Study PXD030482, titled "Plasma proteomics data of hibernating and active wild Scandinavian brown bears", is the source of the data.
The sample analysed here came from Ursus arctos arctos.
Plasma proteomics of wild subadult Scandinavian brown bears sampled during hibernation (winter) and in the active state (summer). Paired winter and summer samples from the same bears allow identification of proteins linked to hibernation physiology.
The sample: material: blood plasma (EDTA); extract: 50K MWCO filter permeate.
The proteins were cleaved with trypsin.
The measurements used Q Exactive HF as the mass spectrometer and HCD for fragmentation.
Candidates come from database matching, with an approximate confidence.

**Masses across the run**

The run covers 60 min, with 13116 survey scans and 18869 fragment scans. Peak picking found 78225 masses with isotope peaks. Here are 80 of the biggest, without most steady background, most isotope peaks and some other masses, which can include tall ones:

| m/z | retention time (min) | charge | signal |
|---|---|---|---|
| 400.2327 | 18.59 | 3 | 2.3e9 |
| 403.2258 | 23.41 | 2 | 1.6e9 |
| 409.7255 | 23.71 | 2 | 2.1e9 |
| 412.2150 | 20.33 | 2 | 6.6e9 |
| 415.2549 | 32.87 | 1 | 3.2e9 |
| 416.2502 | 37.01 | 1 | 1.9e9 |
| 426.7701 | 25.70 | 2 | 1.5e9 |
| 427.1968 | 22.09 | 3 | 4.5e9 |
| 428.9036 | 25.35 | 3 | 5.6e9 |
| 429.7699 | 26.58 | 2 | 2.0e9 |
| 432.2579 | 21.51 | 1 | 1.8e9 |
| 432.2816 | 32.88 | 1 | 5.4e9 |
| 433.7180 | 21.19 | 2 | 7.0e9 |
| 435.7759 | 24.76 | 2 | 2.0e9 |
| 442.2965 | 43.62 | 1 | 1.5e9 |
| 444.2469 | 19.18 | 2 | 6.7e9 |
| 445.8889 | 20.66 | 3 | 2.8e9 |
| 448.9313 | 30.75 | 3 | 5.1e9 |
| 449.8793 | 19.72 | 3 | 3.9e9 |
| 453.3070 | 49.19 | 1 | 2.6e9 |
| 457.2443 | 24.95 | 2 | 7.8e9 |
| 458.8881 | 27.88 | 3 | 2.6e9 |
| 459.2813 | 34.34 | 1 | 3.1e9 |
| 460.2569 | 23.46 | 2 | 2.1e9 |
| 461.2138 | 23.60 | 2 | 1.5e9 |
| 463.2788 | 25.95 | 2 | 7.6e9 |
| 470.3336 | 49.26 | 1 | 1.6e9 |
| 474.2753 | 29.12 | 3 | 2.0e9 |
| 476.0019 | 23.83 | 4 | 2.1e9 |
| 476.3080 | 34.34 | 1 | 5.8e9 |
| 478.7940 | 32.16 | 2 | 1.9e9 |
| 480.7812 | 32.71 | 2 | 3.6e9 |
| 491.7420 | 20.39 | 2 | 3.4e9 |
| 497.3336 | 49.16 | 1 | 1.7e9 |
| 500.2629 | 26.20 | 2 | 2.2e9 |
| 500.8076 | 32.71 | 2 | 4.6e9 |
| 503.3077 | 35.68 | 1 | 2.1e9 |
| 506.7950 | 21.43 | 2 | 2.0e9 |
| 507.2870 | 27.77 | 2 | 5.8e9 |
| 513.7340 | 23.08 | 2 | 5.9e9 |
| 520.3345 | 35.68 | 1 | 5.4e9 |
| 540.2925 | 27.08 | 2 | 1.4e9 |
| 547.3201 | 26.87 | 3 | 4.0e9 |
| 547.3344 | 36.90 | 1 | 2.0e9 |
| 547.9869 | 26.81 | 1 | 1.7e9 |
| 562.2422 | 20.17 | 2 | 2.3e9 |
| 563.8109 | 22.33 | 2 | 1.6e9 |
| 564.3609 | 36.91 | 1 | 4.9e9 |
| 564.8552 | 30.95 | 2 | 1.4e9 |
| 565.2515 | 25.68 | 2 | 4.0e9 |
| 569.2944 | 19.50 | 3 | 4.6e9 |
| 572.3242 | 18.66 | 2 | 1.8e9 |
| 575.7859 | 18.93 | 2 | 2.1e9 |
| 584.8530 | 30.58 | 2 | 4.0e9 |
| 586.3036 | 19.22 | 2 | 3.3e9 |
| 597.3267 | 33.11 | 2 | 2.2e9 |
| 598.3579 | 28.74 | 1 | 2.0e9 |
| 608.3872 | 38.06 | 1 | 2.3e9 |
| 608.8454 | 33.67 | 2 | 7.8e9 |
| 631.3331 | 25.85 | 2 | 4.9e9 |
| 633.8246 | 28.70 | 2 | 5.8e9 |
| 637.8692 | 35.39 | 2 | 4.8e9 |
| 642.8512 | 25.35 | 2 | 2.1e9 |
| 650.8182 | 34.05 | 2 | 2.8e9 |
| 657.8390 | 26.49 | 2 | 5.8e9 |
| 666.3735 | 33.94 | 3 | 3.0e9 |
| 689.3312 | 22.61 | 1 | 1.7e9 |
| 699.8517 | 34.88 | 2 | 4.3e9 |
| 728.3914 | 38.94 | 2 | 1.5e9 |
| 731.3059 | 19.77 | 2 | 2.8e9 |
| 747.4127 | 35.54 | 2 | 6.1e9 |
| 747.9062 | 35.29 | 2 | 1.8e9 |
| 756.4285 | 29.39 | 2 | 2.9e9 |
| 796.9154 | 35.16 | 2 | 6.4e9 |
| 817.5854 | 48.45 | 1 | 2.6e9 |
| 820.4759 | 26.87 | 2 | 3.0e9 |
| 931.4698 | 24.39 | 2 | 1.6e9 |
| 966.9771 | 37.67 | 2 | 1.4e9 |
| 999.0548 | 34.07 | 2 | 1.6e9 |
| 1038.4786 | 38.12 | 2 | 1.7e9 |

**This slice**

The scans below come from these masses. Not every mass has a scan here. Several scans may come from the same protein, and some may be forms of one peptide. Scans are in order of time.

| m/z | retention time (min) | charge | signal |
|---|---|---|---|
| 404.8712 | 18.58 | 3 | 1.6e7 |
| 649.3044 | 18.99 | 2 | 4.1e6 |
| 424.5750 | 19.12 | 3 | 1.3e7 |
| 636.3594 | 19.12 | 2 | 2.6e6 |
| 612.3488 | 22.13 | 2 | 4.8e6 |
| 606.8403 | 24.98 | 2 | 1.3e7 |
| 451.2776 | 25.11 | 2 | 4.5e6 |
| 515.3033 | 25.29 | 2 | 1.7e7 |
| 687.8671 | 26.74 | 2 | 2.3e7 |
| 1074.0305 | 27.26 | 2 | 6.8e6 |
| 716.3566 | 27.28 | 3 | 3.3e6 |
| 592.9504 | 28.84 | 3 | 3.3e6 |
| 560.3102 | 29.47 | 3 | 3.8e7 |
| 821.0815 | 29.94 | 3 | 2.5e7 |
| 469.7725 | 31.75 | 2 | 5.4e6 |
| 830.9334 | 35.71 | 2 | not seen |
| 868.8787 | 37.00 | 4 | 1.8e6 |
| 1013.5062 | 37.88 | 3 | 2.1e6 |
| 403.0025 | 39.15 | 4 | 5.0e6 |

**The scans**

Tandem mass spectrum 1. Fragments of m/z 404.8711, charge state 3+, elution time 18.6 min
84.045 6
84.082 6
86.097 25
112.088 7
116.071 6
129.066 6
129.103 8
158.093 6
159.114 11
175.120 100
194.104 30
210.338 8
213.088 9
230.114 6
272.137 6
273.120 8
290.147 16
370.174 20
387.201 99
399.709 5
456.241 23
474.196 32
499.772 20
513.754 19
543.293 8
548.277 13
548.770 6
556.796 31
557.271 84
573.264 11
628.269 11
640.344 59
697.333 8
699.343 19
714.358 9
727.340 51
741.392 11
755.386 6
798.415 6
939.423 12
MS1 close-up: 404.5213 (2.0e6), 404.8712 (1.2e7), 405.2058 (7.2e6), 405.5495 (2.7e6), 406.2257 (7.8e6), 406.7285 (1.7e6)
Best candidate: VSN[Deamidated]RDPGVPDR
Probability correct: 99%
Fragment assignments:
112.09 R-NH3 immonium
158.09 y1-NH3
159.11 a2
175.12 y1
194.10 y3²⁺
213.09 internal-DP
272.14 y2-H2O
273.12 y2-NH3
290.15 y2
370.17 y3-NH3
387.20 y3
456.24 y8²⁺
474.20 internal-SN[Deamidated]RD
513.75 y9²⁺
543.29 y5
557.27 y10²⁺
573.26 b5
640.34 y6
699.34 a7
727.34 b7

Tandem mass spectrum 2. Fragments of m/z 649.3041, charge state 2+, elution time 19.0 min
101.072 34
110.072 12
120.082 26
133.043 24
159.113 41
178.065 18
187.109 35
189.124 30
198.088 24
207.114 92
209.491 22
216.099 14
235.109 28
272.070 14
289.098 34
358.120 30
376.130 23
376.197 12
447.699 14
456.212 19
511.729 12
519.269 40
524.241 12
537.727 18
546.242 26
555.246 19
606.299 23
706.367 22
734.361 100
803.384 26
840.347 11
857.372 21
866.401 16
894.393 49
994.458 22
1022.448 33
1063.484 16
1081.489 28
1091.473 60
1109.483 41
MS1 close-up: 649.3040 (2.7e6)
Best candidate: SFQRSQC[Carbamidomethyl]QSVA
Probability correct: 99%
Fragment assignments:
101.07 Q immonium
120.08 F immonium
133.04 C(cam) immonium
159.11 internal-SV-CO
187.11 internal-SV
189.12 y2
198.09 internal-SQ-H2O
207.11 a2
216.10 internal-SQ
235.11 b2
289.10 internal-QC[Carbamidomethyl]
358.12 internal-SQC[Carbamidomethyl]-H2O
376.13 internal-SQC[Carbamidomethyl]
447.70 b7²⁺
511.73 b8²⁺
519.27 b4
546.24 y5-H2O
555.25 b9²⁺
606.30 b5
706.37 a6
734.36 b6
866.40 a7
894.39 b7
994.46 a8
1022.45 b8
1081.49 a9
1091.47 b9-H2O
1109.48 b9

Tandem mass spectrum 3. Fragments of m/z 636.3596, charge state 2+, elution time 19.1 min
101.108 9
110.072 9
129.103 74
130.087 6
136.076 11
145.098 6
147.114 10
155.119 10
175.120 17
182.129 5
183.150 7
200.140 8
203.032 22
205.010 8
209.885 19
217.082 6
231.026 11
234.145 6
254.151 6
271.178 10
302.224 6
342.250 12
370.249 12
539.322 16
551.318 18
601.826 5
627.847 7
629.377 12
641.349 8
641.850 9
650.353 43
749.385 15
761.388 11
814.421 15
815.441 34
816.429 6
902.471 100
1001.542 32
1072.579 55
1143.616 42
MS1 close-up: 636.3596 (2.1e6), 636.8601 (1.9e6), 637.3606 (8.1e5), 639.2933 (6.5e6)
Best candidate: KAAVSGENAGLVR
Probability correct: 99%
Fragment assignments:
101.11 a1
175.12 y1
182.13 b2-H2O
200.14 b2
254.15 b3-NH3
271.18 b3
342.25 a4
370.25 b4
627.85 prec-NH3²⁺
629.38 y6
815.44 y8
902.47 y9
1001.54 y10
1072.58 y11
1143.62 y12

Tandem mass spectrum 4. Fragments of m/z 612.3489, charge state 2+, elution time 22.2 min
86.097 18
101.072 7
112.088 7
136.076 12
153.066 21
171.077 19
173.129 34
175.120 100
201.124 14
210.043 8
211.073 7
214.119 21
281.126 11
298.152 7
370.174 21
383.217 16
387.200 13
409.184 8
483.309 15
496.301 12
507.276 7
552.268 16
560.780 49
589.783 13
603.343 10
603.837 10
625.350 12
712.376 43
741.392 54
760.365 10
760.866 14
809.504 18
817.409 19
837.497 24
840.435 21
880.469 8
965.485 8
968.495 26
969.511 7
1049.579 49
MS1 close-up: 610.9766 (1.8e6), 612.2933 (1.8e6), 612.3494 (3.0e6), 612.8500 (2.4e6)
Best candidate: VNLRPSGIPDR
Probability correct: 40%
Fragment assignments:
86.10 L/I immonium
112.09 R-NH3 immonium
175.12 y1
214.12 b2
370.17 y3-NH3
387.20 y3
483.31 b4
603.34 prec-H2O²⁺
603.84 prec-NH3²⁺
741.39 y7
809.50 a8
837.50 b8
880.47 y8-NH3
1049.58 b10

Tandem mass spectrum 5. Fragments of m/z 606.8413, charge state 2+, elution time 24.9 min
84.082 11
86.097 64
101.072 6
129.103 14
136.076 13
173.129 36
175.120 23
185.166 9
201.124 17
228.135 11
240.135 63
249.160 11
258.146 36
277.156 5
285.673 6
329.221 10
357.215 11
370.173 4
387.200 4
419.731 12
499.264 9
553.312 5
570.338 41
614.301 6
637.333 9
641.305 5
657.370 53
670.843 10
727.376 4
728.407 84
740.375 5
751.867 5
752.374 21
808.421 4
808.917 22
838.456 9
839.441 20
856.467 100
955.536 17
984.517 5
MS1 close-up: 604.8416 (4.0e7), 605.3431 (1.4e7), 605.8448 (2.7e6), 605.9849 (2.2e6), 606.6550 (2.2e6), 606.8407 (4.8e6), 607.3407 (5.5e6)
Best candidate: GSLVQASPANLR
Probability correct: 99%
Fragment assignments:
86.10 L/I immonium
101.07 Q immonium
173.13 internal-SL-CO
175.12 y1
201.12 internal-SL
228.14 internal-VQ
240.14 b3-H2O
258.15 b3
329.22 a4
357.22 b4
370.17 internal-SPAN
419.73 y8-H2O²⁺
553.31 y5-NH3
570.34 y5
657.37 y6
728.41 y7
838.46 y8-H2O
839.44 y8-NH3
856.47 y8
955.54 y9

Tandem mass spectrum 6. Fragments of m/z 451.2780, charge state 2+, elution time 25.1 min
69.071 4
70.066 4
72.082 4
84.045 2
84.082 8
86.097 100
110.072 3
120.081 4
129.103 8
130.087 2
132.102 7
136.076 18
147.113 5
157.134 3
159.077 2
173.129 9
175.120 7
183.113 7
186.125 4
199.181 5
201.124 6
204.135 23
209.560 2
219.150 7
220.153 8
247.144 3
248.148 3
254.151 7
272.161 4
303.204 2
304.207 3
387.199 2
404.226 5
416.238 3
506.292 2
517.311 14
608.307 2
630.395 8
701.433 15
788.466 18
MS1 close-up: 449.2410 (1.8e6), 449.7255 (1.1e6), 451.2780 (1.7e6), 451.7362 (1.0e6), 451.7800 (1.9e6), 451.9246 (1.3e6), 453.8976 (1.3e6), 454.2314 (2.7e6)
Best candidate: ISALLQTR
Probability correct: 99%
Fragment assignments:
84.05 Q-NH3 immonium
86.10 L/I immonium
159.08 internal-SA
173.13 a2
175.12 y1
183.11 b2-H2O
201.12 b2
254.15 b3-H2O
272.16 b3
387.20 y3-NH3
404.23 y3
517.31 y4
630.40 y5
701.43 y6
788.47 y7

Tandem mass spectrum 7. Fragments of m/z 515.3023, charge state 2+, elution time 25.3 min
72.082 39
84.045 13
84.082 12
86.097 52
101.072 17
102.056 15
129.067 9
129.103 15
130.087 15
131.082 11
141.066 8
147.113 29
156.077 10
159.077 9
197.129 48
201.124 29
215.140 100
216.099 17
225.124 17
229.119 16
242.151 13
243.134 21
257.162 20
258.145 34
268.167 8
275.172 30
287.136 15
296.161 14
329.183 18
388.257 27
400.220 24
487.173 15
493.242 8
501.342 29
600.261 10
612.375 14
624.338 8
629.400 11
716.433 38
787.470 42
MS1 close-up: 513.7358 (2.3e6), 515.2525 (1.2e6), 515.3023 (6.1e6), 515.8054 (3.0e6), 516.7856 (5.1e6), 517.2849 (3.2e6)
Best candidate: ELASQLIQK
Probability correct: 99%
Fragment assignments:
84.05 E-H2O immonium
84.08 K-NH3 immonium
86.10 L/I immonium
101.07 Q immonium
102.06 a1
129.10 y1-H2O
130.09 y1-NH3
131.08 internal-AS-CO
141.07 internal-AS-H2O
147.11 y1
159.08 internal-AS
215.14 a2
216.10 internal-SQ
225.12 b2-H2O
242.15 internal-QL
243.13 b2
257.16 y2-H2O
258.15 y2-NH3
275.17 y2
287.14 internal-ASQ
296.16 b3-H2O
329.18 internal-SQL
388.26 y3
400.22 internal-LASQ
501.34 y4
612.38 y5-NH3
624.34 b6-H2O
629.40 y5
716.43 y6
787.47 y7

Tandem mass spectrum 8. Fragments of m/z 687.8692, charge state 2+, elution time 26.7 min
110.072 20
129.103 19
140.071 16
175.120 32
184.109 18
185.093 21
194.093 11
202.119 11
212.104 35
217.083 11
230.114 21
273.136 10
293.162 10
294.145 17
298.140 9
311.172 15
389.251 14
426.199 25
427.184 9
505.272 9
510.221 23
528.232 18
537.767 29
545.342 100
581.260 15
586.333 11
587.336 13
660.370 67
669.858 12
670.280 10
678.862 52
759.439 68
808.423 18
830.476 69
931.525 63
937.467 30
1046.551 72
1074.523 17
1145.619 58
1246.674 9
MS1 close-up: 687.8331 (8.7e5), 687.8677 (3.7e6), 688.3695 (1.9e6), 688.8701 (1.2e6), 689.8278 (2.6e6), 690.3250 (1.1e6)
Best candidate: QTVDTAVDGVTIR
Probability correct: 99%
Fragment assignments:
175.12 y1
202.12 a2
212.10 b2-H2O
217.08 internal-DT
230.11 b2
311.17 b3-H2O
389.25 y3
426.20 b4-H2O
427.18 b4-NH3
528.23 b5-NH3
545.34 y5
660.37 y6
678.86 prec-H2O²⁺
759.44 y7
830.48 y8
931.53 y9
1046.55 y10
1145.62 y11
1246.67 y12

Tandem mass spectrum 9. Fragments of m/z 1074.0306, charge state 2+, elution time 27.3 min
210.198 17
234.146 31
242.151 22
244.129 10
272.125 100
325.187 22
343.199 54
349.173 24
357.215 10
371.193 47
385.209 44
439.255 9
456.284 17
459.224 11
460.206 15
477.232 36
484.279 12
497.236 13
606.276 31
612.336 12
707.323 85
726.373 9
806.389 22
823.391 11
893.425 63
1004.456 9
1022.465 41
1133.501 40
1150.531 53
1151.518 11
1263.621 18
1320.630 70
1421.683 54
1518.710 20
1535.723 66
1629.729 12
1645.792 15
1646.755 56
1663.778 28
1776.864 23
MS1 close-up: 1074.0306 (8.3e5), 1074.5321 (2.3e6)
Best candidate: VDGVIQNTGIQESVTEQDSK
Probability correct: 99%
Fragment assignments:
234.15 y2
242.15 internal-IQ
244.13 a3
272.13 b3
343.20 a4
349.17 y3
371.19 b4
385.21 internal-DGVI
456.28 a5
459.22 y4-H2O
460.21 y4-NH3
477.23 y4
484.28 b5
606.28 y5
612.34 b6
707.32 y6
726.37 b7
806.39 y7
823.39 y15-H2O²⁺
893.43 y8
1004.46 y9-H2O
1022.47 y9
1133.50 y10-NH3
1150.53 y10
1263.62 y11
1320.63 y12
1421.68 y13
1518.71 y14-NH3
1535.72 y14
1646.76 y15-NH3
1663.78 y15
1776.86 y16

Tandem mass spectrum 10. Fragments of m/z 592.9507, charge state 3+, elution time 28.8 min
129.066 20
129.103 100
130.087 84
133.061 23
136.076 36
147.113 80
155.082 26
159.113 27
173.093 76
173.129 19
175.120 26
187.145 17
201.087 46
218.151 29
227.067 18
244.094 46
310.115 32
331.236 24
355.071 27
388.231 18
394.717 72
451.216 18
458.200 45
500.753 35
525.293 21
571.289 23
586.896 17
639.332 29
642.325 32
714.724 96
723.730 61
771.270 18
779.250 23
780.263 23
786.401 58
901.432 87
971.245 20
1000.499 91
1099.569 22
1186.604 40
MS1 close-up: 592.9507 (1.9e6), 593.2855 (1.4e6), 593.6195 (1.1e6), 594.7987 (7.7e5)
Best candidate: AEDQFSVVDFNHNVR
Probability correct: 99%
Fragment assignments:
173.09 a2
175.12 y1
201.09 b2
388.23 y3
451.22 y7²⁺
500.75 y8²⁺
525.29 y4
639.33 y5
786.40 y6
901.43 y7
1000.50 y8
1099.57 y9
1186.60 y10

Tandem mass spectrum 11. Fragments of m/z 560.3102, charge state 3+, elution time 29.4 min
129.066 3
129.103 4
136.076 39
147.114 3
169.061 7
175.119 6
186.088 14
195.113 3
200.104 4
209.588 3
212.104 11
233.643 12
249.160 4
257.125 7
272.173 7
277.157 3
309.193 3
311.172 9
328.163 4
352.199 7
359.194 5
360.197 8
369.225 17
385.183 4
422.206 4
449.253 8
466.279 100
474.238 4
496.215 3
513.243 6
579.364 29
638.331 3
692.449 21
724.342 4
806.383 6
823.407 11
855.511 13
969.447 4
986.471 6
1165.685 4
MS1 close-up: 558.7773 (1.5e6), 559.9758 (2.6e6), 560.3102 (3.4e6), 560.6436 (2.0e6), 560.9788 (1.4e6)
Best candidate: GVGLHALSGGYSLPPPR picked at isotope +1
Probability correct: 90%
Fragment assignments:
129.10 a2
136.08 Y immonium
175.12 y1
195.11 internal-PP
233.64 y4²⁺
272.17 y2
309.19 b4-H2O
352.20 y3-NH3
369.23 y3
449.25 y4-NH3
466.28 y4
579.36 y5

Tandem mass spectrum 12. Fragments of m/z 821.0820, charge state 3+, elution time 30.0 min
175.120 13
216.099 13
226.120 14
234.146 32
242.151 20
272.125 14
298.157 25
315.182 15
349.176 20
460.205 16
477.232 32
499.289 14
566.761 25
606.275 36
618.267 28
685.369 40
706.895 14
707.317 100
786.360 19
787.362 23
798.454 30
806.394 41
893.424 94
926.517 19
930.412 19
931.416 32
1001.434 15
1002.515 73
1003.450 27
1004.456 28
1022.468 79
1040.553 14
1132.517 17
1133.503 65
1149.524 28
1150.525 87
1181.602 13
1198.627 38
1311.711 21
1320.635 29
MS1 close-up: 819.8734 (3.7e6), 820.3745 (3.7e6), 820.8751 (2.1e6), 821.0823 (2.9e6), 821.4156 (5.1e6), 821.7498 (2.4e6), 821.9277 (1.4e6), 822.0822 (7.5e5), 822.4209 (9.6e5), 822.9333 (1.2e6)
Against scan 9, the neutral mass is about 314.18 Da heavier. Shared peaks include that scan's y4, y5, y6, y7, y8, y9, y10 and y12. Moved by the same mass: scan 9's b4 to 685.37 (b6 here), b5 to 798.45 (b7 here), b6 to 926.52 (b8 here), b7 to 1040.55 (b9 here).
Best candidate: WKVDGVIQNTGIQESVTEQDSK
Probability correct: 99%
Fragment assignments:
216.10 internal-NT
234.15 y2
242.15 internal-IQ
272.13 internal-VDG
298.16 b2-NH3
315.18 b2
349.18 y3
460.21 y4-NH3
477.23 y4
566.76 y10-H2O²⁺
606.28 y5
685.37 b6
707.32 y6
798.45 b7
806.39 y7
893.42 y8
926.52 b8
1004.46 y9-H2O
1022.47 y9
1040.55 b9
1132.52 y10-H2O
1133.50 y10-NH3
1150.53 y10
1181.60 b11-NH3
1198.63 b11
1311.71 b12
1320.64 y12

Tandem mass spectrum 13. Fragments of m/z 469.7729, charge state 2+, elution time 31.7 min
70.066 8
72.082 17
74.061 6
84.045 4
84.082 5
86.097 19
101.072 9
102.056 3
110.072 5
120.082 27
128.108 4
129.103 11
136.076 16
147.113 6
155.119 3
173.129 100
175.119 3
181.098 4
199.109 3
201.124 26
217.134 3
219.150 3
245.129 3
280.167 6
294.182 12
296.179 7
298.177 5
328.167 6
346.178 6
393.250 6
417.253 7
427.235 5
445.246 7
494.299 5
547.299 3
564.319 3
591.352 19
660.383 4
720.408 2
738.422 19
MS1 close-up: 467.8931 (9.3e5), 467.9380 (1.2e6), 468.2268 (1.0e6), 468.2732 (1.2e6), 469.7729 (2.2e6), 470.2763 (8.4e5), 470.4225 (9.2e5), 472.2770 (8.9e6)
Best candidate: TVFPTVFK
Probability correct: 99%
Fragment assignments:
70.07 P immonium
72.08 V immonium
74.06 a1
84.08 K-NH3 immonium
120.08 F immonium
129.10 y1-H2O
147.11 y1
173.13 a2
181.10 internal-PT-H2O
199.11 internal-PT
201.12 b2
217.13 internal-FP-CO
245.13 internal-FP
280.17 internal-PTV-H2O
294.18 y2
296.18 y5²⁺
298.18 internal-PTV
328.17 internal-FPT-H2O
346.18 internal-FPT
393.25 y3
417.25 a4
427.24 b4-H2O
445.25 b4
494.30 y4
591.35 y5
720.41 y6-H2O
738.42 y6

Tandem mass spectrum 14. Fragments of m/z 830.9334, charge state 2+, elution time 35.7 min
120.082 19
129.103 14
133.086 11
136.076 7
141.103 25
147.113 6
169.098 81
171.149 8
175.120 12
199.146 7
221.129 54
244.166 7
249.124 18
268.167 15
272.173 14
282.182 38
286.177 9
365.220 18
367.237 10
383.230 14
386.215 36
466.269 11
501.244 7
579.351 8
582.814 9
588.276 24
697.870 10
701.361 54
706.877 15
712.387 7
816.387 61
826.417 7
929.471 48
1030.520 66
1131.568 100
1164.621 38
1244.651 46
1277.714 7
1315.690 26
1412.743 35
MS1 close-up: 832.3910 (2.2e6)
Best candidate: TFPALTTLDLSDNPR
Probability correct: 99%
Fragment assignments:
120.08 F immonium
141.10 internal-PA-CO
169.10 internal-PA
175.12 y1
221.13 a2
249.12 b2
268.17 internal-ALT-H2O
272.17 y2
282.18 internal-PAL
286.18 internal-ALT
383.23 internal-PALT
386.22 y3
501.24 y4
588.28 y5
697.87 y13-H2O²⁺
701.36 y6
706.88 y13²⁺
816.39 y7
929.47 y8
1030.52 y9
1131.57 y10
1244.65 y11
1315.69 y12
1412.74 y13

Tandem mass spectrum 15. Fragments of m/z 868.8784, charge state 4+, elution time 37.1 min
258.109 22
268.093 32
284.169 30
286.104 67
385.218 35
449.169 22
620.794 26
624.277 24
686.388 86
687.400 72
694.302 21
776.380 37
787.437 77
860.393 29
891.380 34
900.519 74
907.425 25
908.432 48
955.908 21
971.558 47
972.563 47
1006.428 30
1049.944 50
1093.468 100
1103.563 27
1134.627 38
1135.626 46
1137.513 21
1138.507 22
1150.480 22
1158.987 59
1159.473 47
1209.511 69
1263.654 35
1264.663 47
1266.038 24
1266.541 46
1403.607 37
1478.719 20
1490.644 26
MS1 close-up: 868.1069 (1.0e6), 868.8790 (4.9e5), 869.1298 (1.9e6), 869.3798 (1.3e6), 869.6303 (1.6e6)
Best candidate: DSTYSLSSTLTMSSTEYQSHENYSC[Carbamidomethyl]EVTHK
Probability correct: 99%
Fragment assignments:
284.17 y2
286.10 b3-H2O
385.22 y3
449.17 b4-H2O
860.39 y7
891.38 y14²⁺
955.91 y15²⁺
1006.43 y16²⁺
1049.94 y17²⁺
1093.47 y18²⁺
1137.51 y9
1138.51 b11-H2O
1150.48 y19-NH3²⁺
1158.99 y19²⁺
1159.47 b21-H2O²⁺
1209.51 y20²⁺
1266.04 y21²⁺
1266.54 y10
1403.61 y11
1490.64 y12

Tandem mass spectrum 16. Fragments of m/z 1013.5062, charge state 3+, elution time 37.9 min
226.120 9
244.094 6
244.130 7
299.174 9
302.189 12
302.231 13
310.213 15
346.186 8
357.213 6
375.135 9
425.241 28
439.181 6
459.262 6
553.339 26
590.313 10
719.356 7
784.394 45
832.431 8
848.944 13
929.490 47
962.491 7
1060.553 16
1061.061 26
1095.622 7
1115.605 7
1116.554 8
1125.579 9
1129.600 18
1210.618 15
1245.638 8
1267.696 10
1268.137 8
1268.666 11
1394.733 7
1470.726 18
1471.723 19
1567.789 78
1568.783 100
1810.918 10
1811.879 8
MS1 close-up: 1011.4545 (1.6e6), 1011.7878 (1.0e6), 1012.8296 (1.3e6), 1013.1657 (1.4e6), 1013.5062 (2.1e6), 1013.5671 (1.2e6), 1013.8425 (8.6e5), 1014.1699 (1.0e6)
Best candidate: GMADQDGLEPVIDKPPEDSLPLEMLGNR picked at isotope +2
Probability correct: 90%
Fragment assignments:
244.09 internal-DQ
244.13 internal-DK
310.21 internal-PVI
346.19 y3
357.21 internal-IDK
375.14 b4
425.24 internal-PVID
439.18 internal-PPED
459.26 y4
553.34 internal-PVIDK
590.31 y5
719.36 y6
784.39 y14²⁺
832.43 y7
929.49 y8
962.49 y17²⁺
1060.55 y19²⁺
1061.06 y19²⁺ isotope
1116.55 y20-NH3²⁺
1129.60 y10
1470.73 y13
1471.72 y13 isotope
1567.79 y14
1568.78 y14 isotope
1810.92 y16

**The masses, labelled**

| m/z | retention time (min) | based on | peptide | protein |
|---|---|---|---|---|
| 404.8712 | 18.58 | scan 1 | VSN[Deamidated]RDPGVPDR | Ig-like domain-containing protein (A0A452TS12) |
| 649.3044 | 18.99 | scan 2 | SFQRSQC[Carbamidomethyl]QSVA | Ig-like domain-containing protein (A0A452TS12) |
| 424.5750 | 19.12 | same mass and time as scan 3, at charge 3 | KAAVSGENAGLVR | ITIH1 |
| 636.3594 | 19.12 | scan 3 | KAAVSGENAGLVR | ITIH1 |
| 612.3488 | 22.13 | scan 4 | VNLRPSGIPDR (only a guess) | - |
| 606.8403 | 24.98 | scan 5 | GSLVQASPANLR | ITIH1 |
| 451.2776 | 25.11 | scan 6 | ISALLQTR | PM20D1 |
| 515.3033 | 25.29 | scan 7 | ELASQLIQK | ITIH1 |
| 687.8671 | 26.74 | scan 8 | QTVDTAVDGVTIR | ITIH1 |
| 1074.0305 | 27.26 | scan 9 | VDGVIQNTGIQESVTEQDSK | Ig-like domain-containing protein (A0A452TS12) |
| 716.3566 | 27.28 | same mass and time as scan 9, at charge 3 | VDGVIQNTGIQESVTEQDSK | Ig-like domain-containing protein (A0A452TS12) |
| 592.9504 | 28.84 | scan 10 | AEDQFSVVDFNHNVR | ITIH2 |
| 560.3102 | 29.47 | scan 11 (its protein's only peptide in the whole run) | GVGLHALSGGYSLPPPR picked at isotope +1 | Lactoperoxidase (A0A452QS78) (rests on one peptide) |
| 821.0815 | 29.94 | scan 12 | WKVDGVIQNTGIQESVTEQDSK | Ig-like domain-containing protein (A0A452TS12) |
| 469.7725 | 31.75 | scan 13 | TVFPTVFK | PM20D1 |
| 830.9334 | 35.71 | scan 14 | TFPALTTLDLSDNPR | CD14 |
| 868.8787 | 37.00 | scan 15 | DSTYSLSSTLTMSSTEYQSHENYSC[Carbamidomethyl]EVTHK | Ig-like domain-containing protein (A0A452TS12) |
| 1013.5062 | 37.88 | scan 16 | GMADQDGLEPVIDKPPEDSLPLEMLGNR picked at isotope +2 | ITIH1 |
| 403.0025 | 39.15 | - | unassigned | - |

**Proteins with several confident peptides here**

- Scans 1, 2, 9, 12 and 15: 5 peptides of Ig-like domain-containing protein (A0A452TS12, Ursus maritimus). These scans cover residues 61-71, 158-209 and 218-228 of its 228 residues.
- Scans 3, 5, 7, 8 and 16: 5 peptides of Inter-alpha-trypsin inhibitor heavy chain H1 (ITIH1, A0A8M1FNZ0, Ursus maritimus). These scans cover residues 41-53, 124-136, 214-222, 341-352 and 612-639 of its 910 residues.
- Scans 6 and 13: 2 peptides of N-fatty-acyl-amino acid synthase/hydrolase PM20D1 (PM20D1, A0A452SBC7, Ursus americanus). These scans cover residues 86-93 and 203-210 of its 504 residues.